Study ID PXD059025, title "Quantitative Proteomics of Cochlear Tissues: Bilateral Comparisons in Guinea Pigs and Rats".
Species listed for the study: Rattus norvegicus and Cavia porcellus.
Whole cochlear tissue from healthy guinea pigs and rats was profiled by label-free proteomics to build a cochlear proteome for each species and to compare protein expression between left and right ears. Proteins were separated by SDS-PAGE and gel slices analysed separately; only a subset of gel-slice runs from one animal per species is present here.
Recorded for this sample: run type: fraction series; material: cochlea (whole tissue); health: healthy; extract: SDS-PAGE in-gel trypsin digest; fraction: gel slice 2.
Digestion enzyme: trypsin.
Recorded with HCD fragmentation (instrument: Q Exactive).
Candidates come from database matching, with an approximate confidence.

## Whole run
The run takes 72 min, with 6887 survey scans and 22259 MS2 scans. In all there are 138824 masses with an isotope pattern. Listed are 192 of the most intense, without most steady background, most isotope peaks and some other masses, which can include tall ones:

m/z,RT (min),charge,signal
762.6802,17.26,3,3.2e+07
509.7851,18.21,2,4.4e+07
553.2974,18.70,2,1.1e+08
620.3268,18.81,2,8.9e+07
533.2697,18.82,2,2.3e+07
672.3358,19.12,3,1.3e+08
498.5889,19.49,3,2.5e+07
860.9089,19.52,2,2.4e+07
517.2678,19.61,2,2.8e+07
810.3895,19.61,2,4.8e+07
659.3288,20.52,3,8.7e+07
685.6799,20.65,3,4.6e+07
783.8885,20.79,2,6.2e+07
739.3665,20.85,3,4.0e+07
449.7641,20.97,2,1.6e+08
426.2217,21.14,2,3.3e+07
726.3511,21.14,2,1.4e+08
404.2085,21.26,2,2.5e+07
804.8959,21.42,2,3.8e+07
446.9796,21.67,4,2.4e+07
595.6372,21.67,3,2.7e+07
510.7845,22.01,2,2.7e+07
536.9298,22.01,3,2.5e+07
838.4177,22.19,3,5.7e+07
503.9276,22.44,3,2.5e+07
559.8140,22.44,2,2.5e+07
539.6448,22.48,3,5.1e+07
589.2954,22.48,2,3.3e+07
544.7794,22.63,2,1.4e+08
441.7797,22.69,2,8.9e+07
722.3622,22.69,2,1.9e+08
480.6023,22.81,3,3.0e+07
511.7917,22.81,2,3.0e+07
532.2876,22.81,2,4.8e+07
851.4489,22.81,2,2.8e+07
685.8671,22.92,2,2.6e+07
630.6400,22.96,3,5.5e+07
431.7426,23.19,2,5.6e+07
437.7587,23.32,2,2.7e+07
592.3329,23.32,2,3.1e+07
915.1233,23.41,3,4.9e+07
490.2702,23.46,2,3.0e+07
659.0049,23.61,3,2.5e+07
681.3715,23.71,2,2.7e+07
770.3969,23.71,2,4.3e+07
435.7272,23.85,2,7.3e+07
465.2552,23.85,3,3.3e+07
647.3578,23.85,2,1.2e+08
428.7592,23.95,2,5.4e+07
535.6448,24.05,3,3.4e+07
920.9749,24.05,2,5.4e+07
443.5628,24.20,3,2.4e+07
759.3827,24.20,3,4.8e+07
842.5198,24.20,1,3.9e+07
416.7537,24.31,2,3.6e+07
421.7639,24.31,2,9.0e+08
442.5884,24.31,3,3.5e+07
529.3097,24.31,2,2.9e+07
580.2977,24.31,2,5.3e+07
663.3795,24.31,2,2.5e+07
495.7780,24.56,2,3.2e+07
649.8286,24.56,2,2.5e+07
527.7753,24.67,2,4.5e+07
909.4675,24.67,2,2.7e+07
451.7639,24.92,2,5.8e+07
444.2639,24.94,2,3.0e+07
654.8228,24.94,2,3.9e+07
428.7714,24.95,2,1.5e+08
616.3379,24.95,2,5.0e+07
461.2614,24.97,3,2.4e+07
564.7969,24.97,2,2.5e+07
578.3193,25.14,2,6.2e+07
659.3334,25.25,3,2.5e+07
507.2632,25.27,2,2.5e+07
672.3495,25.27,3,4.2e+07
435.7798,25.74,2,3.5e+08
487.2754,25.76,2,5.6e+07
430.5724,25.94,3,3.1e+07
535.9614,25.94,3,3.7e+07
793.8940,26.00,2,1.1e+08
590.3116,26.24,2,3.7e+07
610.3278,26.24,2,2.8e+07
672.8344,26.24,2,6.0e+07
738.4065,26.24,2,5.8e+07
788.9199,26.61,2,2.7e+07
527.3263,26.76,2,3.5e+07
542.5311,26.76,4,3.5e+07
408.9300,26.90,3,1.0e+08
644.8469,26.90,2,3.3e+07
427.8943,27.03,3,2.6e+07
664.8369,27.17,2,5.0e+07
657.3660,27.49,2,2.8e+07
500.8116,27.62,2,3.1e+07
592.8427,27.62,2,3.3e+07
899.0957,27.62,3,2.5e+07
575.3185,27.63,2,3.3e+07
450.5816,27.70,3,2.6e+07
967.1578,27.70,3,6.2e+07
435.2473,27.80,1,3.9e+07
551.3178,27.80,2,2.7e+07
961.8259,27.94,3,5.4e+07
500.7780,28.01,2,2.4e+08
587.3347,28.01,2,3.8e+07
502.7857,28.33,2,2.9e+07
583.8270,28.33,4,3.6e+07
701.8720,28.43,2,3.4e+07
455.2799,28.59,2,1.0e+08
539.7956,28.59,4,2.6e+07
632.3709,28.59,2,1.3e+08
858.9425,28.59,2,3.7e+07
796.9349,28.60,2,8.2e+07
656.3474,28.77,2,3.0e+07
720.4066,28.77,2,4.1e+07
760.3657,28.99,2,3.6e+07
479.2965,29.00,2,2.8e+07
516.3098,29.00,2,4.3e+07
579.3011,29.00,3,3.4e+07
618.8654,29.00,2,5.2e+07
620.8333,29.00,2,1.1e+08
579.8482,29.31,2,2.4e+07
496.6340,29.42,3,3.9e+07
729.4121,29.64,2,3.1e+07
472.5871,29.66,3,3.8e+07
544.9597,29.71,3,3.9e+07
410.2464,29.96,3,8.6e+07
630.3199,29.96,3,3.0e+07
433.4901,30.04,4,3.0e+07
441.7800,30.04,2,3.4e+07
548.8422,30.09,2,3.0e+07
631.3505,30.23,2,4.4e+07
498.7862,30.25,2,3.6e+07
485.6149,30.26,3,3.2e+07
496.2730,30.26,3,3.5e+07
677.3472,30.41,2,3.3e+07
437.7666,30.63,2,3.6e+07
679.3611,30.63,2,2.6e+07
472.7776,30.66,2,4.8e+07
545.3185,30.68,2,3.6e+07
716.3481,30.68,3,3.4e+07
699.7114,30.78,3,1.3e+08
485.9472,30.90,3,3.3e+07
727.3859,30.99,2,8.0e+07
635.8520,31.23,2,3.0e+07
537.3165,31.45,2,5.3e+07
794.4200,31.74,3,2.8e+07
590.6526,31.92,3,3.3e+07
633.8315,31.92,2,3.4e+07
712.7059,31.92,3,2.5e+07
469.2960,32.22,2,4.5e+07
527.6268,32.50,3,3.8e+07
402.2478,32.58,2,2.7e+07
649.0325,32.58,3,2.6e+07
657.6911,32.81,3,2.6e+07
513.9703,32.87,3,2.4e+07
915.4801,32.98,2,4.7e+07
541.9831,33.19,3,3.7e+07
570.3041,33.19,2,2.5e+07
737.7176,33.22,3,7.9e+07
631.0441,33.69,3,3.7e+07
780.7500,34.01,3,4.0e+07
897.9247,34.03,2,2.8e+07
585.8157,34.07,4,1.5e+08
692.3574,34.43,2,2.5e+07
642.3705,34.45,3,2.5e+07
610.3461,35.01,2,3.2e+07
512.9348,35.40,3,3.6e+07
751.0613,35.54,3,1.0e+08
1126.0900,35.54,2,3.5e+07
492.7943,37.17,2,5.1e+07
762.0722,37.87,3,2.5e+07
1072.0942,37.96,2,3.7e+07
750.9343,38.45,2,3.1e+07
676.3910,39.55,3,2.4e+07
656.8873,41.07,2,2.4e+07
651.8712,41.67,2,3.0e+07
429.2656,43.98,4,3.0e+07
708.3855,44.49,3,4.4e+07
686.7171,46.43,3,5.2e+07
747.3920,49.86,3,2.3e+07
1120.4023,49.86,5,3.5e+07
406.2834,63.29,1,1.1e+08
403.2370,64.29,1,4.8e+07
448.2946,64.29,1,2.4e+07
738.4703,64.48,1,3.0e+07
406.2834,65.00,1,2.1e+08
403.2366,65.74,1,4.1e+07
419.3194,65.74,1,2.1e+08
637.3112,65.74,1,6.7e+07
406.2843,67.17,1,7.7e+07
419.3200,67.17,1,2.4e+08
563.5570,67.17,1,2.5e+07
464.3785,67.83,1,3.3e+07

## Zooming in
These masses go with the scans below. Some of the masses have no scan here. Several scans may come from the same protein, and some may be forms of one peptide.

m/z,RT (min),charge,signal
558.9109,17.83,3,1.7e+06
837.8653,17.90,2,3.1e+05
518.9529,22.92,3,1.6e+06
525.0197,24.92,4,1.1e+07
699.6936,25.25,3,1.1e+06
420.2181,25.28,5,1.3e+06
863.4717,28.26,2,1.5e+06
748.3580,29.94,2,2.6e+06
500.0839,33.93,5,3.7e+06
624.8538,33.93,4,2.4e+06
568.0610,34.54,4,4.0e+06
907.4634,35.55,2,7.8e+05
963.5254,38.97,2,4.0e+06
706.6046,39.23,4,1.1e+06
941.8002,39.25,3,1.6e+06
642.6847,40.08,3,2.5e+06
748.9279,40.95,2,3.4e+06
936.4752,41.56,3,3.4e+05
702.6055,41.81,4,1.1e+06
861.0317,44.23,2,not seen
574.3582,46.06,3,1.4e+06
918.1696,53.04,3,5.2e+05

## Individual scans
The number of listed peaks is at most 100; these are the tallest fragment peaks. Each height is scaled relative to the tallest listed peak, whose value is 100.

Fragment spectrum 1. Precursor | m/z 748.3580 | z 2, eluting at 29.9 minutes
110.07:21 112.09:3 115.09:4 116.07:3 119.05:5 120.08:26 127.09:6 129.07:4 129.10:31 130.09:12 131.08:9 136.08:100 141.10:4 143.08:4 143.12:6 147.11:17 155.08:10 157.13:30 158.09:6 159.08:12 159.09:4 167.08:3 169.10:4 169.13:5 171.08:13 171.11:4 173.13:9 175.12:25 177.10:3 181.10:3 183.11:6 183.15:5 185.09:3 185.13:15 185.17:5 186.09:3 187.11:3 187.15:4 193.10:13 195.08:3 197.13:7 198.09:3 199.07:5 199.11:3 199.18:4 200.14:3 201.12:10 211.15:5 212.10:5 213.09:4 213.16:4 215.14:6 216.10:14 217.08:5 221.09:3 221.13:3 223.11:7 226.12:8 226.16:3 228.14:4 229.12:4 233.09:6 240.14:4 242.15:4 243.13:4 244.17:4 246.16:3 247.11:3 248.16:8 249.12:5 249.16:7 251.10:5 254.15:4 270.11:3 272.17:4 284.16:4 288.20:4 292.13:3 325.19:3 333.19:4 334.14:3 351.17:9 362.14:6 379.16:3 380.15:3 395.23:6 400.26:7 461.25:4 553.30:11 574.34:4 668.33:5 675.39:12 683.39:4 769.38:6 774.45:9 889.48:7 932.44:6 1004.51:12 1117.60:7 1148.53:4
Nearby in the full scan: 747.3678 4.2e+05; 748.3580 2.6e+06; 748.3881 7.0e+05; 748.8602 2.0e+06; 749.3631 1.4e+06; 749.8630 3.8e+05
Assigned peaks: imm. F (120.08), y1-H2O (129.10), y1-NH3 (130.09), imm. Y (136.08), y1 (147.11), a2 (157.13), b2 (185.13), y2 (248.16), int YSE-H2O (362.14), int YSE (380.15), y3 (395.23), y5 (553.30), y6 (668.33), y7 (769.38), y8 (932.44), y10 (1148.53)
Best candidate: ALYSEYTDGTFTK - 99%
Protein: Ceruloplasmin (Cp, P13635)

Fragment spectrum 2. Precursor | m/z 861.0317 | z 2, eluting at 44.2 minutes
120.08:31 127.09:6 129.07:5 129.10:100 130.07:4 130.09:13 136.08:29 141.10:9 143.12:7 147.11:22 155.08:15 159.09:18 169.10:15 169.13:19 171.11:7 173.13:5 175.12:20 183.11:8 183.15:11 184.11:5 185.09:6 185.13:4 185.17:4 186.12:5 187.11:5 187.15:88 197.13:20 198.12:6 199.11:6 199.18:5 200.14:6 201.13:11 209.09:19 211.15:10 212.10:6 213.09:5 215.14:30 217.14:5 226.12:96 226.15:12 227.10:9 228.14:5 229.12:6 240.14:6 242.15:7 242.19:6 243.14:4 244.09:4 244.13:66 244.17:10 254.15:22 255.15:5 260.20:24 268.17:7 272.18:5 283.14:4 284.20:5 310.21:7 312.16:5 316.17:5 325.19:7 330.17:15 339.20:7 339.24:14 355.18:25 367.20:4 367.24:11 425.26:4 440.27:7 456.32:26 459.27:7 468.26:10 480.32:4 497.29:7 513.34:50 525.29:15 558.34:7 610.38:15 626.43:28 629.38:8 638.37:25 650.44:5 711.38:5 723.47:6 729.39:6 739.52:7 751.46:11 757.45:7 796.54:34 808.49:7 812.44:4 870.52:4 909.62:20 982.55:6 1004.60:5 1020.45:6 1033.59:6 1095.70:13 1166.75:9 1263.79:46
Assigned peaks: y1-H2O (129.10), y1-NH3 (130.09), y1 (147.11), imm. W (159.09), a2 (187.15), b2-H2O (197.13), b2 (215.14), y2-H2O (242.19), int GPV (254.15), y2 (260.20), int LGP (268.17), int LGL (284.20), int PVI (310.21), b3-H2O (312.16), b3 (330.17), int PAW (355.18), int LGPV (367.24), y4 (456.32), int PAWL (468.26), y5 (513.34), int PAWLG (525.29), y6 (626.43), int PAWLGL (638.37), y7 (739.52), y8 (796.54), b7 (812.44), y9 (909.62), b9 (982.55), y10 (1095.70), y12 (1263.79)
Best candidate: TIDKPAWLGLLGPVIK - 99%
Protein: a variant or close relative of Ceruloplasmin (Cp, P13635)

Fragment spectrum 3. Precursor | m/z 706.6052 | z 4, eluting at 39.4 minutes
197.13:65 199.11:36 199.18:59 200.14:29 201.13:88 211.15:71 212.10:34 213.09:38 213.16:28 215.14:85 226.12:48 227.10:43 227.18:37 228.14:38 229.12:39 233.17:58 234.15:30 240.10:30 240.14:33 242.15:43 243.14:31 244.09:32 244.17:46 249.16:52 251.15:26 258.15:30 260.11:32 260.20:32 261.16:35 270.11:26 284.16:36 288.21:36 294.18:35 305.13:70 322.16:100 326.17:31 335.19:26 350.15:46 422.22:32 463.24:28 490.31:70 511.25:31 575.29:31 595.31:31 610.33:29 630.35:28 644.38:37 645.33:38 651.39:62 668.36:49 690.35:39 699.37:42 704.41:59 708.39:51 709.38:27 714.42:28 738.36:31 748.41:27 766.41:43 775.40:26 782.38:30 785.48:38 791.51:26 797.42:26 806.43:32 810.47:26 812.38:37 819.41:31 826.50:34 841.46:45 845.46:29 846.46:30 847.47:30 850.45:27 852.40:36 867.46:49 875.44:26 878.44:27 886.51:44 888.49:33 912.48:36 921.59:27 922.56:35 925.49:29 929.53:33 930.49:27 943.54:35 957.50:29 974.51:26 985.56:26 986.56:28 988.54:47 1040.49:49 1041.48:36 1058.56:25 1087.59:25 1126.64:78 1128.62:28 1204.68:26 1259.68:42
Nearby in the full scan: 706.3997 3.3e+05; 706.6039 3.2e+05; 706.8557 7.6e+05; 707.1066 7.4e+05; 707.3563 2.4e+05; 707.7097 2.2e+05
Assigned peaks: y2 (234.15), y5-H2O++ (251.15), a2 (322.16), y3 (335.19), b2 (350.15), b3 (463.24), y12++ (630.35), y13-NH3++ (690.35), y7 (704.41), y14++ (748.41), y15-NH3++ (797.42), y8 (841.46), y16-H2O++ (846.46), y9 (988.54), y12 (1259.68)
Best candidate: WYLFGM[Oxidation]GNEVDVHSALFHGQALTSK - 90%
Protein: a variant or close relative of Ceruloplasmin (Cp, P13635)

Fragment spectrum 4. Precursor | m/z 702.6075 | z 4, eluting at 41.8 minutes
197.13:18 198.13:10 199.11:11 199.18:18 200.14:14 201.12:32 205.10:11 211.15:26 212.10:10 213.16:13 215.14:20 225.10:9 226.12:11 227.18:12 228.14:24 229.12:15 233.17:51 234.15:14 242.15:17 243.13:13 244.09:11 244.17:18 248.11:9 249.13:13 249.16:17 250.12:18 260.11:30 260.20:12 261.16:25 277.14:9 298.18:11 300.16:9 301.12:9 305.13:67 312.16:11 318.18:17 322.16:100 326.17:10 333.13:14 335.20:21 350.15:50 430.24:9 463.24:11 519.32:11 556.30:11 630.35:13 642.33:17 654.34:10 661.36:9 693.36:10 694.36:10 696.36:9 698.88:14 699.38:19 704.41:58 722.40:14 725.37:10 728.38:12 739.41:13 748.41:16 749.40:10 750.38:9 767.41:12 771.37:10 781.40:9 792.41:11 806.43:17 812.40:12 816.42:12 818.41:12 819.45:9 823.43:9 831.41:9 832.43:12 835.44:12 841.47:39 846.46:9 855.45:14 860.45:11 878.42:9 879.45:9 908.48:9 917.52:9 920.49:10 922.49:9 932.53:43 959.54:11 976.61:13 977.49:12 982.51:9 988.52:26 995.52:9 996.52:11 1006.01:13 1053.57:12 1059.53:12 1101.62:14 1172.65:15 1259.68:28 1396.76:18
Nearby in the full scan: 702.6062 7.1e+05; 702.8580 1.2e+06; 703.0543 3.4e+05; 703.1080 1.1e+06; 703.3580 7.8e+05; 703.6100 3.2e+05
Against scan 3, the neutral mass is about 15.99 Da lighter. Recurring here: that scan's b3, y2, y3, y7, y8, y9, y12 and y14++.
Assigned peaks: y2 (234.15), int GNE (301.12), int LFG (318.18), a2 (322.16), y3 (335.20), b2 (350.15), b3 (463.24), y5 (519.32), y6-NH3 (630.35), y13++ (698.88), y13++ 13C (699.38), y7 (704.41), y14-H2O++ (739.41), y14++ (748.41), y8-H2O (823.43), y8 (841.47), y16-H2O++ (846.46), y16++ (855.45), y9 (988.52), y19-H2O++ (996.52), y10 (1101.62), y11 (1172.65), y12 (1259.68), y13 (1396.76)
Best candidate: WYLFGMGNEVDVHSALFHGQALTSK - 99%
Protein: a variant or close relative of Ceruloplasmin (Cp, P13635)

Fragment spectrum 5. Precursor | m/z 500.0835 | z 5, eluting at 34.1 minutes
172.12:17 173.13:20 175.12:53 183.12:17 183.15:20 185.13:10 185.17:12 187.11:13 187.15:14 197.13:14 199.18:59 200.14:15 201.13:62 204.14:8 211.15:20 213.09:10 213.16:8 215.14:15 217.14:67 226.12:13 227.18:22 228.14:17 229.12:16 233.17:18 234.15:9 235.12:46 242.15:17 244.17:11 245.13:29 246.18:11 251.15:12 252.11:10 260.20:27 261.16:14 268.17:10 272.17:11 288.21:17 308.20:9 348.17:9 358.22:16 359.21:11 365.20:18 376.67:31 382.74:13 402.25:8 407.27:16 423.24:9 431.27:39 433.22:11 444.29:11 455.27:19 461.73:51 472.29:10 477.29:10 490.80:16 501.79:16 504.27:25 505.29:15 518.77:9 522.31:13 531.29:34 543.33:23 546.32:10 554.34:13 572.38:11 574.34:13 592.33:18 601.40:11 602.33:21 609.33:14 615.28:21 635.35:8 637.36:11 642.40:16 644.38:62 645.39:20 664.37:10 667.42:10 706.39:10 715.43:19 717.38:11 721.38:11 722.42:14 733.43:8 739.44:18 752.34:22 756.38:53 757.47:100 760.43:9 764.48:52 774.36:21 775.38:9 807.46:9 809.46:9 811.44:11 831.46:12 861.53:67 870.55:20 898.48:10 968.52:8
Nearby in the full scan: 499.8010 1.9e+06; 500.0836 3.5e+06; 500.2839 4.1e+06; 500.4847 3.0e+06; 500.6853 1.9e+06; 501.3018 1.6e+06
Assigned peaks: y2 (246.18), b6++ (376.67), b7++ (433.22), b8++ (461.73), b5 (615.28), y12-H2O++ (637.36), y6 (645.39), y14-H2O++ (722.42), b6 (752.34), y7 (760.43), y8 (831.46), y9 (968.52)
Best candidate: RAEEEHLGILGPLIHADVGDKVK - 90%
Protein: a variant or close relative of Ceruloplasmin (Cp, P13635)

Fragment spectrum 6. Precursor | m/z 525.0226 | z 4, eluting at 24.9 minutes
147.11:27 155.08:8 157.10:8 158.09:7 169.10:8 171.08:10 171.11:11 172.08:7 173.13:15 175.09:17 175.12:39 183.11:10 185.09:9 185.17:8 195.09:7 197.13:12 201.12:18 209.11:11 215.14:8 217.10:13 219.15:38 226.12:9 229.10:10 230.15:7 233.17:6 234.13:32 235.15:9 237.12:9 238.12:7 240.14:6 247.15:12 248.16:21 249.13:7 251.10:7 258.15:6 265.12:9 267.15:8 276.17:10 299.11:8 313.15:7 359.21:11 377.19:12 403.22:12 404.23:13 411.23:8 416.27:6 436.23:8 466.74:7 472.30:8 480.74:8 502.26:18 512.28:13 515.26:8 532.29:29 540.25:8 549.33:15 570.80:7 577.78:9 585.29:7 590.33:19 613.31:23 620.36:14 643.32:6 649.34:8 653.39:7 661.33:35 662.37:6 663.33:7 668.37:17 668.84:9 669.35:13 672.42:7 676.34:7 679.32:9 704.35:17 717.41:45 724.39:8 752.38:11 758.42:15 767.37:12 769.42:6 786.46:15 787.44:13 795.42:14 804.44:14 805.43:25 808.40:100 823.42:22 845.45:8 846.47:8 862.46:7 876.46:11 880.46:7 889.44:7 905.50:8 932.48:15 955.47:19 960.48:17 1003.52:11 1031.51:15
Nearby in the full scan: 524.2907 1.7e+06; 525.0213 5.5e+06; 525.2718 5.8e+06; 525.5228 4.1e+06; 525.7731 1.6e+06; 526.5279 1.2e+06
Assigned peaks: y1 (147.11), y2-H2O (230.15), a2 (234.13), y2 (248.16), y7++ (403.22), y3 (411.23), y4 (512.28), y6 (668.37), y12-NH3++ (704.35), y13-H2O++ (752.38), y7 (805.43), y8 (876.46)
Best candidate: NFASRPYTFHAHGVTYTK - 90%
Protein: Ceruloplasmin (Cp, P13635)

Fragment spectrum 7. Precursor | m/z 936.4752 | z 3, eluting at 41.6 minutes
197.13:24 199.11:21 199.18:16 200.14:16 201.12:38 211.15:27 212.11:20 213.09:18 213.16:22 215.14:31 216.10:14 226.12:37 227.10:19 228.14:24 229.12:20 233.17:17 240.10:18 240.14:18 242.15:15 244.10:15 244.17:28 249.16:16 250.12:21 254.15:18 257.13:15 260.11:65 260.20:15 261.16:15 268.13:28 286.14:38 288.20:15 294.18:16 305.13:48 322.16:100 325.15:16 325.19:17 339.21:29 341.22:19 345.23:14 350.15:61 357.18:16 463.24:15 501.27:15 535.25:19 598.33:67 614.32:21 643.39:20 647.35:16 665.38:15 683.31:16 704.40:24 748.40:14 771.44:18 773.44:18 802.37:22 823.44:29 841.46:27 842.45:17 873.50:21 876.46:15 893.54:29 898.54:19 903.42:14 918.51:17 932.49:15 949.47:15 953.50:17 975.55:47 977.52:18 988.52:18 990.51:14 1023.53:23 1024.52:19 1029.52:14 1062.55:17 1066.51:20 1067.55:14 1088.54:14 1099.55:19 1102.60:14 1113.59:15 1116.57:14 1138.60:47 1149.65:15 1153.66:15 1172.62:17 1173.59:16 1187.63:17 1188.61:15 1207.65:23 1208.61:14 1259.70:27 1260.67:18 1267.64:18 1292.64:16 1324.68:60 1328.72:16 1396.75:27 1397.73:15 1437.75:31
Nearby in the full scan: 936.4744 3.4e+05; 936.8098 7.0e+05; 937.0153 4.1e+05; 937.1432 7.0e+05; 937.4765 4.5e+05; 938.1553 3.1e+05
The same neutral mass as scan 4, at another charge and at about the same time. Recurring here: that scan's b2, b3, y7, y8, y9, y12, y13 and y14++.
Assigned peaks: a2 (322.16), b2 (350.15), b3 (463.24), y7 (704.40), y14++ (748.40), y8-H2O (823.44), y8 (841.46), y9 (988.52), y21++ (1099.55), y11 (1172.62), y12 (1259.70), y13 (1396.75)
Best candidate: WYLFGMGNEVDVHSALFHGQALTSK - 90%
Protein: a variant or close relative of Ceruloplasmin (Cp, P13635)

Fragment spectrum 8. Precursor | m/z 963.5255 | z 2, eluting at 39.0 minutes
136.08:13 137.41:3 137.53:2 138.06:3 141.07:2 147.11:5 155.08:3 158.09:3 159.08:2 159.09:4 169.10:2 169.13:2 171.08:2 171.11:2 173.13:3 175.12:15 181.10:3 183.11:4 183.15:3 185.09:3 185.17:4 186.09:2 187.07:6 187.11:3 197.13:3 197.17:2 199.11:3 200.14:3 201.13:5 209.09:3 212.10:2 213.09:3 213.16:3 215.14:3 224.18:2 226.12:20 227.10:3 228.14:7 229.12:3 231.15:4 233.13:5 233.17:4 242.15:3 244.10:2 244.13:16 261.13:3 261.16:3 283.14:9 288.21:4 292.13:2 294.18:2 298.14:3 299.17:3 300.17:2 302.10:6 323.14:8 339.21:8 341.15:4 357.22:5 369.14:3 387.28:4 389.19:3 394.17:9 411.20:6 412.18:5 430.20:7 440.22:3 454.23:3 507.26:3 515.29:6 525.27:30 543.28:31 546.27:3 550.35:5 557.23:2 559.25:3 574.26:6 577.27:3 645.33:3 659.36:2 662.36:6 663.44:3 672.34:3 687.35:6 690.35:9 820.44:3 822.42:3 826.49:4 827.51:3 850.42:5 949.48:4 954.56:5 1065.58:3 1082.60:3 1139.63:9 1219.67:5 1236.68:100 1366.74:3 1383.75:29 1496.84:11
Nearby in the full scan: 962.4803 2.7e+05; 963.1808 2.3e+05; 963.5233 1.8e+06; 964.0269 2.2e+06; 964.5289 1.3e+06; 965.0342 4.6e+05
Assigned peaks: imm. Y (136.08), int PG (155.08), y1-NH3 (158.09), a2 (159.08), y1 (175.12), int VL-CO (185.17), int GQ (186.09), b2 (187.07), int VL (213.16), int LF-CO (233.17), int DK (244.13), int LF (261.16), int PGQ (283.14), y2 (288.21), int QY (292.13), b3 (302.10), int DKL (357.22), y3 (387.28), int PGQQ (411.20), b4-H2O (412.18), b4 (430.20), int YLY (440.22), a5 (515.29), b5-H2O (525.27), b5 (543.28), int PGQQY (574.26), a6 (662.36), b6-H2O (672.34), int PGQQYL (687.35), b6 (690.35), y6 (826.49), y7 (954.56), y8-NH3 (1065.58), y9 (1139.63), y10-NH3 (1219.67), y10 (1236.68), y11 (1383.75), y12 (1496.84)
Best candidate: ADDKLFPGQQYLYVLR - 99%
Protein: Ceruloplasmin (Cp, P13635)

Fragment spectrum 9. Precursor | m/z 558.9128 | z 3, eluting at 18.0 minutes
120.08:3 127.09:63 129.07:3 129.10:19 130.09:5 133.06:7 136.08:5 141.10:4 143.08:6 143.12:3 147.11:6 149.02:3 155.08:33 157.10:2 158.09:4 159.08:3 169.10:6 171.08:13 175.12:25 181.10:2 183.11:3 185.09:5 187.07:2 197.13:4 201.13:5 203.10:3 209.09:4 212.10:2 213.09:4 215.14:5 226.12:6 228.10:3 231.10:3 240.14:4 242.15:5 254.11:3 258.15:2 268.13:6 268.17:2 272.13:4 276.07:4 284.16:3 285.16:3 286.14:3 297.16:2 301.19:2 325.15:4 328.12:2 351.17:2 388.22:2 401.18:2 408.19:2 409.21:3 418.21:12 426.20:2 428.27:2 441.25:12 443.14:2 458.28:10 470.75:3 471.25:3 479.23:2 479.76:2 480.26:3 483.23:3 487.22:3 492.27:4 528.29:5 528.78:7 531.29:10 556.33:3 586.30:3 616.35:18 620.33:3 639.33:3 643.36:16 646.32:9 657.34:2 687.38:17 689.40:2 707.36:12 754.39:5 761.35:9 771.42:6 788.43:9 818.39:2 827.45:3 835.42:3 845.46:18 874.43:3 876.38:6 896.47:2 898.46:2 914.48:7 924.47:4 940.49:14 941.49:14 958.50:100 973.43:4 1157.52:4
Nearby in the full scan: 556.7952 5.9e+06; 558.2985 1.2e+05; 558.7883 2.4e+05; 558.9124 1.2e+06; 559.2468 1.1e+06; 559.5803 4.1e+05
Assigned peaks: y1-NH3 (158.09), y1 (175.12), b2 (276.07), y3-NH3 (401.18), y3 (418.21), y8++ (487.22), y4 (531.29), y5 (646.32), y6 (761.35), y7 (876.38), y8 (973.43), y10 (1157.52)
Best candidate: DC[Carbamidomethyl]NKPSPDDDIQDR - 90%
Protein: Ceruloplasmin (Cp, P13635)

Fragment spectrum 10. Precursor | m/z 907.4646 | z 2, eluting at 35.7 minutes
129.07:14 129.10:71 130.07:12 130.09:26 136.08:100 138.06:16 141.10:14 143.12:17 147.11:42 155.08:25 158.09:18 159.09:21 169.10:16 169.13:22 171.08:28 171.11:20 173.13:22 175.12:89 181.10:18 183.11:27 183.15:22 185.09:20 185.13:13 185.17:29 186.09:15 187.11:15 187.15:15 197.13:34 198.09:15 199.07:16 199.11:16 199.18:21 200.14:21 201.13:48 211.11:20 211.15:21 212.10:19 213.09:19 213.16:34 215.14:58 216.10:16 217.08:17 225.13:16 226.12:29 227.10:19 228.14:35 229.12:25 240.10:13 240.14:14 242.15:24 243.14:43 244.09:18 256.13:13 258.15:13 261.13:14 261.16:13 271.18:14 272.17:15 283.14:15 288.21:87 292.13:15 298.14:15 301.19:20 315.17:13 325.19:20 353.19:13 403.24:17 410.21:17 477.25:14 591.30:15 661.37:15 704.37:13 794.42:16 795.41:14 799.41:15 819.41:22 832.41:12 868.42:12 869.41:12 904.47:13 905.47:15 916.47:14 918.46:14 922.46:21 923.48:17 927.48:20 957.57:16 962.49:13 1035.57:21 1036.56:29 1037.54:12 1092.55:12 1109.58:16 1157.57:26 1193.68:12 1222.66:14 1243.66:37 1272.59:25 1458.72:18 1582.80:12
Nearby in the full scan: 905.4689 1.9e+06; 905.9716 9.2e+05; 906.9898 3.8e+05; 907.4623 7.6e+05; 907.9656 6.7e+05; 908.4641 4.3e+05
Assigned peaks: imm. Y (136.08), y1-NH3 (158.09), y1 (175.12), a2 (215.14), b2-H2O (225.13), b2 (243.14), y2-NH3 (271.18), y2 (288.21), y6 (799.41), y7 (927.48), y9 (1157.57), y10 (1272.59)
Best candidate: ELISVDTEQSNFYLR - 99%
Protein: Ceruloplasmin (Cp, P13635)

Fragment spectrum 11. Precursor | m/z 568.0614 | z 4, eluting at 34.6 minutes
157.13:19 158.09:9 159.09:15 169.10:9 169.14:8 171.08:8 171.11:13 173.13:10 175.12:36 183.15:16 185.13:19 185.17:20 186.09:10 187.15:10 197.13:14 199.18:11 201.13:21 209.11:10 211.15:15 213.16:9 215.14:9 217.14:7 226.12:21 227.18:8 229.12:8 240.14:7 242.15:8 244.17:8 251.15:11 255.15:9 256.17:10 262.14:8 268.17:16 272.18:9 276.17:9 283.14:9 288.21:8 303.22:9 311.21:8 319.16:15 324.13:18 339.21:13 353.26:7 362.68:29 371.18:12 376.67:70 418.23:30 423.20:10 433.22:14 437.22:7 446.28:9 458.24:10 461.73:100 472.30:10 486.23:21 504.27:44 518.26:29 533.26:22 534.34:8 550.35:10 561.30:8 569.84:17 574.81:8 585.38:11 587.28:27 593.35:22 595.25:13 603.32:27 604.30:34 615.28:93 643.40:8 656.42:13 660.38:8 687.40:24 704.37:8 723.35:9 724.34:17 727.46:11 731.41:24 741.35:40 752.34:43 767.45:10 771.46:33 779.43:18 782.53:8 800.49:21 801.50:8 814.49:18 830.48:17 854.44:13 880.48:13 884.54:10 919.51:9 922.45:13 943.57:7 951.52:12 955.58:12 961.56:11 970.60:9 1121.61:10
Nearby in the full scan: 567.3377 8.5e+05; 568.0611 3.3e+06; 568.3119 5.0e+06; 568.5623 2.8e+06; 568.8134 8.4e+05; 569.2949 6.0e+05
Against scan 5, the neutral mass is about 227.16 Da lighter. Recurring here: that scan's b5, b6, b6++, b7++ and b8++. Shifted by that mass: that scan's y6 to 418.23 (y4 here), y7 to 533.26 (y5 here), y8 to 604.30 (y6 here), y9 to 741.35 (y7 here).
Assigned peaks: y2 (262.14), int LGP (268.17), y3 (319.16), int HAD (324.13), y7-NH3++ (362.68), y7++ (371.18), b6++ (376.67), y4 (418.23), int HADV (423.20), b7++ (433.22), int EHLG (437.22), a4 (458.24), b8++ (461.73), b4 (486.23), b9++ (518.26), y5 (533.26), y11++ (561.30), b10++ (574.81), a5 (587.28), b11++ (603.32), y6 (604.30), b5 (615.28), y7-H2O (723.35), y7-NH3 (724.34), y7 (741.35), b6 (752.34), y8 (854.44), b8 (922.45), y11 (1121.61)
Best candidate: RAEEEHLGILGPLIHADVGDK - 99%
Protein: a variant or close relative of Ceruloplasmin (Cp, P13635)

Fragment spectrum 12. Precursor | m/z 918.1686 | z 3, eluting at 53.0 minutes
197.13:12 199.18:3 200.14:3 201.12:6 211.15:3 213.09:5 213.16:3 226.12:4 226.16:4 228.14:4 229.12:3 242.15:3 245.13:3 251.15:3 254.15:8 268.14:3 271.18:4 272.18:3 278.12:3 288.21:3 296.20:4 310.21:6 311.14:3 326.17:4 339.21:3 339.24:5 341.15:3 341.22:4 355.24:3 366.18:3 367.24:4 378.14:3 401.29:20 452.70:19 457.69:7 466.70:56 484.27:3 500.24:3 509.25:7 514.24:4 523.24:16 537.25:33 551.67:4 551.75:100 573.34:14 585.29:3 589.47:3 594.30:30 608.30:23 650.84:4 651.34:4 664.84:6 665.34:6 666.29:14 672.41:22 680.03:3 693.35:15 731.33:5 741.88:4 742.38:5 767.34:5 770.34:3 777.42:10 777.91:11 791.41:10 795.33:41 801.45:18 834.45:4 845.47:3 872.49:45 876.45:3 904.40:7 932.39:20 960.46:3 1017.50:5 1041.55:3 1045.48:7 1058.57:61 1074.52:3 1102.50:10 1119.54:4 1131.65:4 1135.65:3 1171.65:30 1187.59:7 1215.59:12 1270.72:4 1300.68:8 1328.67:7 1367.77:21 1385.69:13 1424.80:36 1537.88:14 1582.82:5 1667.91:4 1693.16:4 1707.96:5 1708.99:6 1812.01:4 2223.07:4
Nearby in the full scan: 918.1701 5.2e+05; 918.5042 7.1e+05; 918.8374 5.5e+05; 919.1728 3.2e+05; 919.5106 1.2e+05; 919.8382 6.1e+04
Assigned peaks: int PV (197.13), int EV-CO (201.12), int PD (213.09), int VI (213.16), int EV (229.12), int HL (251.15), int GPV (254.15), b2 (268.14), y2-NH3 (271.18), y2 (288.21), int PVI (310.21), int GILG (341.22), int LGPV (367.24), y3 (401.29), b8-H2O++ (457.69), b8++ (466.70), a5 (509.25), b9-H2O++ (514.24), b9++ (523.24), b5 (537.25), b10++ (551.75), y5 (573.34), b11++ (608.30), b12++ (664.84), b12++ 13C (665.34), b6 (666.29), y6 (672.41), b13++ (693.35), b14++ (741.88), b14++ 13C (742.38), a7 (767.34), b15++ (791.41), b7 (795.33), y7 (801.45), y8 (872.49), a8 (904.40), b8 (932.39), y9-NH3 (1041.55), b9 (1045.48), y9 (1058.57), b10 (1102.50), y10 (1171.65), a11 (1187.59), b11 (1215.59), y11 (1270.72), a12 (1300.68), b12 (1328.67), y12 (1367.77), b13 (1385.69), y13 (1424.80), y14 (1537.88)
Best candidate: [Gln->pyro-Glu]-QRGPDEEHLGILGPVIWAEVGDIIR - 99%
Protein: a variant or close relative of Ceruloplasmin (Cp, P13635)

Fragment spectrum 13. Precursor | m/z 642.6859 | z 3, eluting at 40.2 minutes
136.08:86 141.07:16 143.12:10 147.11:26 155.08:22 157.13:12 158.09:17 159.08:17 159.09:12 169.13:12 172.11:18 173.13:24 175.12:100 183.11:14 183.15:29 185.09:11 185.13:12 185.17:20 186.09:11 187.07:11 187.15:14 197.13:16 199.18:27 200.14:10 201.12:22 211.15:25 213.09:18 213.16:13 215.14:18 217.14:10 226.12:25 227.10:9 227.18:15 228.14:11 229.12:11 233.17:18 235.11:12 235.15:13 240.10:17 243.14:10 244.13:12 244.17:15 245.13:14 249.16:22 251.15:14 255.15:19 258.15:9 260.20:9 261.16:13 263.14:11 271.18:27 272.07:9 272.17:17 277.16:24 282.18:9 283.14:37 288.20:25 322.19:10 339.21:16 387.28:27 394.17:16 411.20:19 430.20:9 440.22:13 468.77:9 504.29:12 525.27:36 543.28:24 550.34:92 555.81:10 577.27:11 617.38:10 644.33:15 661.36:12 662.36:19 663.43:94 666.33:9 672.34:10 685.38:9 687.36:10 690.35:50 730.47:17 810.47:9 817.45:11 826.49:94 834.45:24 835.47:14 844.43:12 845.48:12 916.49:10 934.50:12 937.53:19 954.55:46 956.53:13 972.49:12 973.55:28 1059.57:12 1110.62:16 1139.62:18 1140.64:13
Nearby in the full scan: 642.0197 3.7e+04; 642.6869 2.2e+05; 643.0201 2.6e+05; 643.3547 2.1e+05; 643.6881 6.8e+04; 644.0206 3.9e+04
Same neutral mass as scan 8, in a different charge state. Recurring here: scan 8's b5, b6, y1, y2, y3, y6, y7 and y9.
Assigned peaks: imm. Y (136.08), int PG (155.08), y1-NH3 (158.09), a2 (159.08), y1 (175.12), int VL-CO (185.17), int GQ (186.09), b2 (187.07), int VL (213.16), int FP-CO (217.14), int LF-CO (233.17), int DK (244.13), int FP (245.13), int YL-CO (249.16), int LF (261.16), b5-H2O++ (263.14), y2-NH3 (271.18), int YL (277.16), int PGQ (283.14), y2 (288.20), y3 (387.28), int PGQQ (411.20), b4 (430.20), int YLY (440.22), int DKLF (504.29), b5-H2O (525.27), b5 (543.28), y4 (550.34), a6 (662.36), y5 (663.43), b6-H2O (672.34), b6 (690.35), y6 (826.49), b8 (844.43), y7-NH3 (937.53), y7 (954.55), b9 (972.49), y9 (1139.62)
Best candidate: ADDKLFPGQQYLYVLR - 99%
Protein: Ceruloplasmin (Cp, P13635)

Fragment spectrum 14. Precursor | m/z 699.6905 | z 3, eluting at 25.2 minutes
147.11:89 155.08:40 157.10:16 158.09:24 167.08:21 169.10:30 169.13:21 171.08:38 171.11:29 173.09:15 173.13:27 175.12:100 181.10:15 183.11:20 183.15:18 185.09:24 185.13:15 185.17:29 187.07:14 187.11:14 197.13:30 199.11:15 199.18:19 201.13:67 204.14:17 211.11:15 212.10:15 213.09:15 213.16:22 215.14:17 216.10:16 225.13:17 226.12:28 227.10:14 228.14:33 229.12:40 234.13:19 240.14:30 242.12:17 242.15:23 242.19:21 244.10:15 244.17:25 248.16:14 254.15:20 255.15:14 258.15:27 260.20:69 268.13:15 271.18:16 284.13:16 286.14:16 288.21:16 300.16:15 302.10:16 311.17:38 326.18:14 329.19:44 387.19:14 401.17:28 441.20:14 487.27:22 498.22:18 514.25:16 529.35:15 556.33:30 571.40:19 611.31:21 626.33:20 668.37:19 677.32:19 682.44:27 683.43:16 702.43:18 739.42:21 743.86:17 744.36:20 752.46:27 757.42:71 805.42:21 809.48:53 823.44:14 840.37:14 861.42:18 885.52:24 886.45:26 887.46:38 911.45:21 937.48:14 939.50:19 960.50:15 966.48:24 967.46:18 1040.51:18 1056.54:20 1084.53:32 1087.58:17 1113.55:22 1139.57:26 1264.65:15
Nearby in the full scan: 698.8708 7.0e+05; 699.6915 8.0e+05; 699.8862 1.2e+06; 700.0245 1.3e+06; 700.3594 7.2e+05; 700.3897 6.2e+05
The same neutral mass as scan 6, in a different charge state and at about the same time. Recurring here: scan 6's y1, y2, y6 and y7.
Assigned peaks: y1 (147.11), a2 (234.13), y2 (248.16), y6-NH3++ (326.18), b10++ (611.31), y6 (668.37), b13++ (743.86), y7 (805.42), b17-NH3++ (967.46), a9 (1056.54), b9 (1084.53)
Best candidate: NFASRPYTFHAHGVTYTK - 90%
Protein: Ceruloplasmin (Cp, P13635)

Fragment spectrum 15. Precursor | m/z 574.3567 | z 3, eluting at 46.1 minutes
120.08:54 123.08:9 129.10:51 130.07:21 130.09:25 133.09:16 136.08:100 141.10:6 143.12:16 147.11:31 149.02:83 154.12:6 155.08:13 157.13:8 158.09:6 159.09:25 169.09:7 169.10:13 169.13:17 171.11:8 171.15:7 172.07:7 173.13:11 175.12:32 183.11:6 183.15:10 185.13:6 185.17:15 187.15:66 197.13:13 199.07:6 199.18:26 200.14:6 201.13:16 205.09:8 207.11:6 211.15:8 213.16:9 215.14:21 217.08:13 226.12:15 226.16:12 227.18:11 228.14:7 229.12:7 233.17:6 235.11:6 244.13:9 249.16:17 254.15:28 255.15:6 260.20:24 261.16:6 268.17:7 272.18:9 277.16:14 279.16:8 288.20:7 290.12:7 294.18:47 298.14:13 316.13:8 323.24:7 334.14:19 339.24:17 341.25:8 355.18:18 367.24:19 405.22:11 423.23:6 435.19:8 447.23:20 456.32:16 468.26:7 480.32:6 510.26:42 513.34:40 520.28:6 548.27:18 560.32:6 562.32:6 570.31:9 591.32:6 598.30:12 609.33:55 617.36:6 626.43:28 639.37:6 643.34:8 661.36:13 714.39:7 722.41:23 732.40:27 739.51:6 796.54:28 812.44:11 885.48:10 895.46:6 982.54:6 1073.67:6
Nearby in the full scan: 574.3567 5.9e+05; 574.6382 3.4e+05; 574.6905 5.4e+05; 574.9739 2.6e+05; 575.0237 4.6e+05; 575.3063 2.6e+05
The same neutral mass as scan 2, in a different charge state, but 2 min later. Recurring here: that scan's b9, y1, y2, y4, y5, y6, y7 and y8.
Assigned peaks: y1-H2O (129.10), y1-NH3 (130.09), y1 (147.11), imm. W (159.09), a2 (187.15), b2-H2O (197.13), b2 (215.14), int GPV (254.15), y2 (260.20), int LGP (268.17), int PAW (355.18), int LGPV (367.24), y4 (456.32), int PAWL (468.26), y5 (513.34), b6-NH3 (609.33), y6 (626.43), y7 (739.51), y8 (796.54), b7 (812.44), b9 (982.54)
Best candidate: TIDKPAWLGLLGPVIK - 99%
Protein: a variant or close relative of Ceruloplasmin (Cp, P13635)

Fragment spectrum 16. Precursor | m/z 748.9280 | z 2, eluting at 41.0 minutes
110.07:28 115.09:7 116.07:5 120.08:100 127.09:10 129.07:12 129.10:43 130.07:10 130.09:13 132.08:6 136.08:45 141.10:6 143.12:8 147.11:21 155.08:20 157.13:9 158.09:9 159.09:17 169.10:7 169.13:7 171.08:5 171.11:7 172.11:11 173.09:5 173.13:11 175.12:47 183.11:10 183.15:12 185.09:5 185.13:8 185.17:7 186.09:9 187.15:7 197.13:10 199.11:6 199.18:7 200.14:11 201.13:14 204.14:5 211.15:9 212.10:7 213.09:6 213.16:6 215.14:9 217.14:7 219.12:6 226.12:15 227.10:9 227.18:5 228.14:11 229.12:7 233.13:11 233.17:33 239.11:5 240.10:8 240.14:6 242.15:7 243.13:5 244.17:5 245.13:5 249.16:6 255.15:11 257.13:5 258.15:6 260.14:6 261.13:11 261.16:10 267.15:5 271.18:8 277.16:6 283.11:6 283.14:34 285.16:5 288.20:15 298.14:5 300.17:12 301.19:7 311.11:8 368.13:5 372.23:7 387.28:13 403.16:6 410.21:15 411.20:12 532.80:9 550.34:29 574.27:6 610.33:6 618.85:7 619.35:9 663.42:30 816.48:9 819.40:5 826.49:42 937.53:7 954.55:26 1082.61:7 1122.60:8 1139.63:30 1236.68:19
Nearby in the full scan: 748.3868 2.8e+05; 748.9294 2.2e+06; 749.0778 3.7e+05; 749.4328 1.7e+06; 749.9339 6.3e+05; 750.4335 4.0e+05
Against scan 13, this peptide measures about 429.19 Da lighter. The peaks in common include that scan's y1, y2, y3, y4, y5, y6, y7 and y9. Moved by the same mass: that scan's b6 to 261.16 (b2 here).
Assigned peaks: imm. F (120.08), imm. Y (136.08), y1-NH3 (158.09), y1 (175.12), a2 (233.17), b2 (261.16), y2-NH3 (271.18), int PGQ (283.14), y2 (288.20), y3 (387.28), int PGQQ (411.20), y4 (550.34), int PGQQY (574.27), y10-NH3++ (610.33), y10++ (618.85), y10++ 13C (619.35), y5 (663.42), y6 (826.49), y7-NH3 (937.53), y7 (954.55), y8 (1082.61), y9-NH3 (1122.60), y9 (1139.63), y10 (1236.68)
Best candidate: LFPGQQYLYVLR - 99%
Protein: Ceruloplasmin (Cp, P13635)

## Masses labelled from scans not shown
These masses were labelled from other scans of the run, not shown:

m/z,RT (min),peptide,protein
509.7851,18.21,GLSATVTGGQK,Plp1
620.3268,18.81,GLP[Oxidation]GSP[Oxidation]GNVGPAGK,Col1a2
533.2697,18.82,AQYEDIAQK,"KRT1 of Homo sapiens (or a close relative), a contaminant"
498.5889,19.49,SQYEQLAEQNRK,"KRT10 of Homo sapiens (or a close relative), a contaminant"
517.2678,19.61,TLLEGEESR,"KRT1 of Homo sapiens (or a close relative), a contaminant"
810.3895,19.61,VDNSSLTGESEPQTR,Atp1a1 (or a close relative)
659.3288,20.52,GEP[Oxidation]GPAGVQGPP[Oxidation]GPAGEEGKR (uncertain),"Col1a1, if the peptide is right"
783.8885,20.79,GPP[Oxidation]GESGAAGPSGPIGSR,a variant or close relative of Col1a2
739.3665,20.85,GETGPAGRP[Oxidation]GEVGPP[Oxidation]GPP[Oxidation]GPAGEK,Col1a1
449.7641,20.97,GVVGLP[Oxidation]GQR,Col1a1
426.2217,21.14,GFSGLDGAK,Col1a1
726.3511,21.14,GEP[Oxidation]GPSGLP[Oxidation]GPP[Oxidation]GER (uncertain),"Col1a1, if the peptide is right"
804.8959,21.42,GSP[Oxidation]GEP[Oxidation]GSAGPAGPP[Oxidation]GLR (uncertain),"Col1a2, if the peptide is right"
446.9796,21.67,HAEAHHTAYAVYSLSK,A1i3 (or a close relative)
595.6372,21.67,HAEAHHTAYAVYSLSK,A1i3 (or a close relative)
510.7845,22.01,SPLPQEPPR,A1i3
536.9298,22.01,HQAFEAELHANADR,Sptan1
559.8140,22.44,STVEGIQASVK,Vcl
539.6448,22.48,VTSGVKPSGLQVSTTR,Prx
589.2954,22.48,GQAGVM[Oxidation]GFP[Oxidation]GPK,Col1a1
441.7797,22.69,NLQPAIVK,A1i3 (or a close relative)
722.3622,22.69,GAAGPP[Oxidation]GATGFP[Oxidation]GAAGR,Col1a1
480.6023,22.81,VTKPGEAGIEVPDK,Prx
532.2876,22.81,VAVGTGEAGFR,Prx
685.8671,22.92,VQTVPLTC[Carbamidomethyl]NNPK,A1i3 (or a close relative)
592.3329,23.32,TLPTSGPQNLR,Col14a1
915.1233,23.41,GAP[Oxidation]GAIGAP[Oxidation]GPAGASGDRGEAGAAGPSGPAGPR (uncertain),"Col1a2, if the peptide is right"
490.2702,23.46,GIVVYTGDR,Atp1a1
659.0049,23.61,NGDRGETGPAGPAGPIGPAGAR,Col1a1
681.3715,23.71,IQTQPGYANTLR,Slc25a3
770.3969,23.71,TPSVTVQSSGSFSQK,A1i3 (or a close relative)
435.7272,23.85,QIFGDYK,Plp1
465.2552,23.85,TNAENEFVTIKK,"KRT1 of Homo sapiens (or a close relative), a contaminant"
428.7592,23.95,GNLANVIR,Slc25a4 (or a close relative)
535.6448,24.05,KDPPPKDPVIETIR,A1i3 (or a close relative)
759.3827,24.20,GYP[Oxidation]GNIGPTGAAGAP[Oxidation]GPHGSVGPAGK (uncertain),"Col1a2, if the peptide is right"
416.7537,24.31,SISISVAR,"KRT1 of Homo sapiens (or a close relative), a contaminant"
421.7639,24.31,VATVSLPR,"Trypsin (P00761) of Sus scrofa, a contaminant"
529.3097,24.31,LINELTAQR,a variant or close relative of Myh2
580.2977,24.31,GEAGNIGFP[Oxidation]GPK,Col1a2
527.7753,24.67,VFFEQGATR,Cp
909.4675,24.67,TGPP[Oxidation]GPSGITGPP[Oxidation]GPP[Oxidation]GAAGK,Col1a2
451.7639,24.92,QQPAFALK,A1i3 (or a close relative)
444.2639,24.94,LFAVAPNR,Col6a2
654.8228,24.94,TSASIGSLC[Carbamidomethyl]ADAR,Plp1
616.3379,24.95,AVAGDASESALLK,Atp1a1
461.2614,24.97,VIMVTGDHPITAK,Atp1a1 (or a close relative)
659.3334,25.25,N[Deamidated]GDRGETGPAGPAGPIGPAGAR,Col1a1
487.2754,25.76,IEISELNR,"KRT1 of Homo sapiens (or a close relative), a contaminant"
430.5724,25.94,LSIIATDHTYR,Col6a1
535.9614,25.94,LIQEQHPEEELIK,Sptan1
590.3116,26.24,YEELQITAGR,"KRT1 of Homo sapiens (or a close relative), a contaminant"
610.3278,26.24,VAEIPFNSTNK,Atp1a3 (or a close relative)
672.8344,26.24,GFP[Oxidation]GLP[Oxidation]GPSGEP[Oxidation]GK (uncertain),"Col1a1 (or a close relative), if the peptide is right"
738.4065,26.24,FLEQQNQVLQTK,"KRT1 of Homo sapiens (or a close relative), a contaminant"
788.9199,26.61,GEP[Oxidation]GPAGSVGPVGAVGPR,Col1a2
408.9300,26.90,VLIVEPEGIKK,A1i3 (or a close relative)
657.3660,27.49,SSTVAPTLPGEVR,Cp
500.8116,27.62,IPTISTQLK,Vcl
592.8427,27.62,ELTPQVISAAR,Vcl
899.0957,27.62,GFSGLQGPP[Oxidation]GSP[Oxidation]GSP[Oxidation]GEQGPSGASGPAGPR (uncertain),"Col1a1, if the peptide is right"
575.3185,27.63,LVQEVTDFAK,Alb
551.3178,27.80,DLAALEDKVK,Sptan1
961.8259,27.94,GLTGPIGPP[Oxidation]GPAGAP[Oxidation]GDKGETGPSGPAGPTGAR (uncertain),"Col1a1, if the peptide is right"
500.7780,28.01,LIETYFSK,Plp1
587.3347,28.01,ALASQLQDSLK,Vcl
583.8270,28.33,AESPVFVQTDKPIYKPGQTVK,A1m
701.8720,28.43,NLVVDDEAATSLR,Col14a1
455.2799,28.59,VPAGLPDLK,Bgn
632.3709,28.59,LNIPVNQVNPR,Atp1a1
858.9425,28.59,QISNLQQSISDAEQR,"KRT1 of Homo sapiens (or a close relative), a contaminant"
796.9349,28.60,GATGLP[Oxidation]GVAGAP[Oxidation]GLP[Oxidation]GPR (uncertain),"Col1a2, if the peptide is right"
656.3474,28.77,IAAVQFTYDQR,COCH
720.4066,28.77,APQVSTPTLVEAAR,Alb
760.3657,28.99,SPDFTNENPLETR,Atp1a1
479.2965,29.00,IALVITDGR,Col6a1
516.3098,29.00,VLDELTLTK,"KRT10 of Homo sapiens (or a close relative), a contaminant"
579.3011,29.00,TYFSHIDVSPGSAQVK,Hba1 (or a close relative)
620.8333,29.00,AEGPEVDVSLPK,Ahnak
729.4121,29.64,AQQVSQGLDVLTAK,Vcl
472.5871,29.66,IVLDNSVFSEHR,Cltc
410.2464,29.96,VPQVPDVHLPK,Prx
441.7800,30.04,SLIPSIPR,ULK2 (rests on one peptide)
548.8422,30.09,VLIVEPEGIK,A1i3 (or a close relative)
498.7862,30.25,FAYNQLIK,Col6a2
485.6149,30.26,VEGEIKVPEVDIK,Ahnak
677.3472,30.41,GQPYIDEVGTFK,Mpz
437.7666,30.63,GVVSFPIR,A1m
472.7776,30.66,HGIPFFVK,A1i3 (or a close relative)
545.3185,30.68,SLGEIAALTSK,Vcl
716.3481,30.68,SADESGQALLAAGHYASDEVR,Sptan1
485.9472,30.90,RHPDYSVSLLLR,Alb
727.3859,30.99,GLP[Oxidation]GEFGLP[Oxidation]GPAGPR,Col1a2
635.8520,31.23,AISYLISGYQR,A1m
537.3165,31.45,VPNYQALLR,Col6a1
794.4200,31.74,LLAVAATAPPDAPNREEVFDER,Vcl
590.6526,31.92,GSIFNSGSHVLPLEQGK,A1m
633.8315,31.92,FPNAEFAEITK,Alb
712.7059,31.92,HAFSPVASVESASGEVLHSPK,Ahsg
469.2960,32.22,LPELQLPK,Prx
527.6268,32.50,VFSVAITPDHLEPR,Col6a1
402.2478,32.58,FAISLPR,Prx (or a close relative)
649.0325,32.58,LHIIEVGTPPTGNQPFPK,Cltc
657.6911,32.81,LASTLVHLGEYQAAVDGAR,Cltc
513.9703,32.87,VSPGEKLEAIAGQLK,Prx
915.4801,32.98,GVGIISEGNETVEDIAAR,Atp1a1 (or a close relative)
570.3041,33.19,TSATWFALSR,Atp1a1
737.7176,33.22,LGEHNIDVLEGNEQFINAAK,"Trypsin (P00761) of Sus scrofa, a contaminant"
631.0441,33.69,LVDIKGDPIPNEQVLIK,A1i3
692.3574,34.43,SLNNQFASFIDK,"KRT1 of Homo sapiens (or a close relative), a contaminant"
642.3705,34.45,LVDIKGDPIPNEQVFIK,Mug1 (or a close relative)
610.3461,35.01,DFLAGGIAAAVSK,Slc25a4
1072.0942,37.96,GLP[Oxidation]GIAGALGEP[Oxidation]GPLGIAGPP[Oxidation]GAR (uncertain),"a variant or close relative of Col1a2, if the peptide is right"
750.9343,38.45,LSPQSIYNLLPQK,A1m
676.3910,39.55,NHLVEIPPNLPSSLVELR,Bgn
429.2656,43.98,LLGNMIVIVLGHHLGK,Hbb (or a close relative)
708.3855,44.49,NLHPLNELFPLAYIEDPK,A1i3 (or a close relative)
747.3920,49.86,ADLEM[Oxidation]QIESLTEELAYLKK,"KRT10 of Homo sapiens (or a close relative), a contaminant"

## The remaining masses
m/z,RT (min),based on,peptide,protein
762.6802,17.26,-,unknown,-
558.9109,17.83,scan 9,DC[Carbamidomethyl]NKPSPDDDIQDR,Cp
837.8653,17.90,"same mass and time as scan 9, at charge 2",DC[Carbamidomethyl]NKPSPDDDIQDR,Cp
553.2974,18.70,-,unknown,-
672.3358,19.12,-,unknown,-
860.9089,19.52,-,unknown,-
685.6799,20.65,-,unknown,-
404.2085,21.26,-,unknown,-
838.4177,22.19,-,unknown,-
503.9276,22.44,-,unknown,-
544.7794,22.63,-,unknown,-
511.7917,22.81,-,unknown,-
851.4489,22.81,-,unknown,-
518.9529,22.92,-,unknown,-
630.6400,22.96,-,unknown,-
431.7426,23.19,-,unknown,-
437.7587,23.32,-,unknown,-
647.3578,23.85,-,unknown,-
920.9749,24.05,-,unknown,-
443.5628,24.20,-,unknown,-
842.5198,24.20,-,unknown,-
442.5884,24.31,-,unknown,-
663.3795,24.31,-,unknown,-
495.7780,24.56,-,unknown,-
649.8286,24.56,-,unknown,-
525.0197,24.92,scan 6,NFASRPYTFHAHGVTYTK,Cp
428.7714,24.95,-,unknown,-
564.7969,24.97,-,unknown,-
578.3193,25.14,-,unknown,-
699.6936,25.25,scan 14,NFASRPYTFHAHGVTYTK,Cp
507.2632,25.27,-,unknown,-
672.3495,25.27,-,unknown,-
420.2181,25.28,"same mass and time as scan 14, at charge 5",NFASRPYTFHAHGVTYTK,Cp
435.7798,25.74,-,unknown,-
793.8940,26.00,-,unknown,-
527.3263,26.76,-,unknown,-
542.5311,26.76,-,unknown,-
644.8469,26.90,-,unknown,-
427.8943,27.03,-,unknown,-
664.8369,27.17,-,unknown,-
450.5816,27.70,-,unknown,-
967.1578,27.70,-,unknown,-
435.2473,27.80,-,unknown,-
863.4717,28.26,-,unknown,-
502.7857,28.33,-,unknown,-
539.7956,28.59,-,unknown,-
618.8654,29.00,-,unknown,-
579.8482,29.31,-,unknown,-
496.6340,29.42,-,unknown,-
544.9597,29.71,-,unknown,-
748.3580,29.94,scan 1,ALYSEYTDGTFTK,Cp
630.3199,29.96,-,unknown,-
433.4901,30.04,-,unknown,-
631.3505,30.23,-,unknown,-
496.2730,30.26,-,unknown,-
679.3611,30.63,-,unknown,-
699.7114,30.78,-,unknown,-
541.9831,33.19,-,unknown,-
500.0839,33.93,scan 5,RAEEEHLGILGPLIHADVGDKVK,a variant or close relative of Cp
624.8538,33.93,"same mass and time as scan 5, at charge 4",RAEEEHLGILGPLIHADVGDKVK,a variant or close relative of Cp
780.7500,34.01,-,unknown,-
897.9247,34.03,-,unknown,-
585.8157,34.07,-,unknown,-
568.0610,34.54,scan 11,RAEEEHLGILGPLIHADVGDK,a variant or close relative of Cp
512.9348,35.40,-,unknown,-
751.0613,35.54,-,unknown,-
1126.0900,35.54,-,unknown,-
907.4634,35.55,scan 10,ELISVDTEQSNFYLR,Cp
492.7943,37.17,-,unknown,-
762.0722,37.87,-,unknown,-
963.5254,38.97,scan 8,ADDKLFPGQQYLYVLR,Cp
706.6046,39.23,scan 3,WYLFGM[Oxidation]GNEVDVHSALFHGQALTSK,a variant or close relative of Cp
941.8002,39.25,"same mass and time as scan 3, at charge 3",WYLFGM[Oxidation]GNEVDVHSALFHGQALTSK,a variant or close relative of Cp
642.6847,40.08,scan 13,ADDKLFPGQQYLYVLR,Cp
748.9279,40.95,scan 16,LFPGQQYLYVLR,Cp
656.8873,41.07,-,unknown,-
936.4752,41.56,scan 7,WYLFGMGNEVDVHSALFHGQALTSK,a variant or close relative of Cp
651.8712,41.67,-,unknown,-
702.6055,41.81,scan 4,WYLFGMGNEVDVHSALFHGQALTSK,a variant or close relative of Cp
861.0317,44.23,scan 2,TIDKPAWLGLLGPVIK,a variant or close relative of Cp
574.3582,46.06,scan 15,TIDKPAWLGLLGPVIK,a variant or close relative of Cp
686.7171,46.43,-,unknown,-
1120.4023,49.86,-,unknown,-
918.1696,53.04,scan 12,[Gln->pyro-Glu]-QRGPDEEHLGILGPVIWAEVGDIIR,a variant or close relative of Cp
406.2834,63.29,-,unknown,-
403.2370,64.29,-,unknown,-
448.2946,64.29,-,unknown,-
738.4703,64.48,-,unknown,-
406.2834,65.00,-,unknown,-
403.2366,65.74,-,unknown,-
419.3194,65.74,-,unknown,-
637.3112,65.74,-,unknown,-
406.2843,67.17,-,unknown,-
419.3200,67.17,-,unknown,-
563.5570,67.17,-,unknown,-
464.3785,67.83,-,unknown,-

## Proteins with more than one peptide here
- Scans 1, 2, 3, 4, 5, 6, 7, 8, 9, 10, 11, 12, 13, 14, 15 and 16: 11 peptides of Ceruloplasmin (Cp, P13635) or of its close relatives.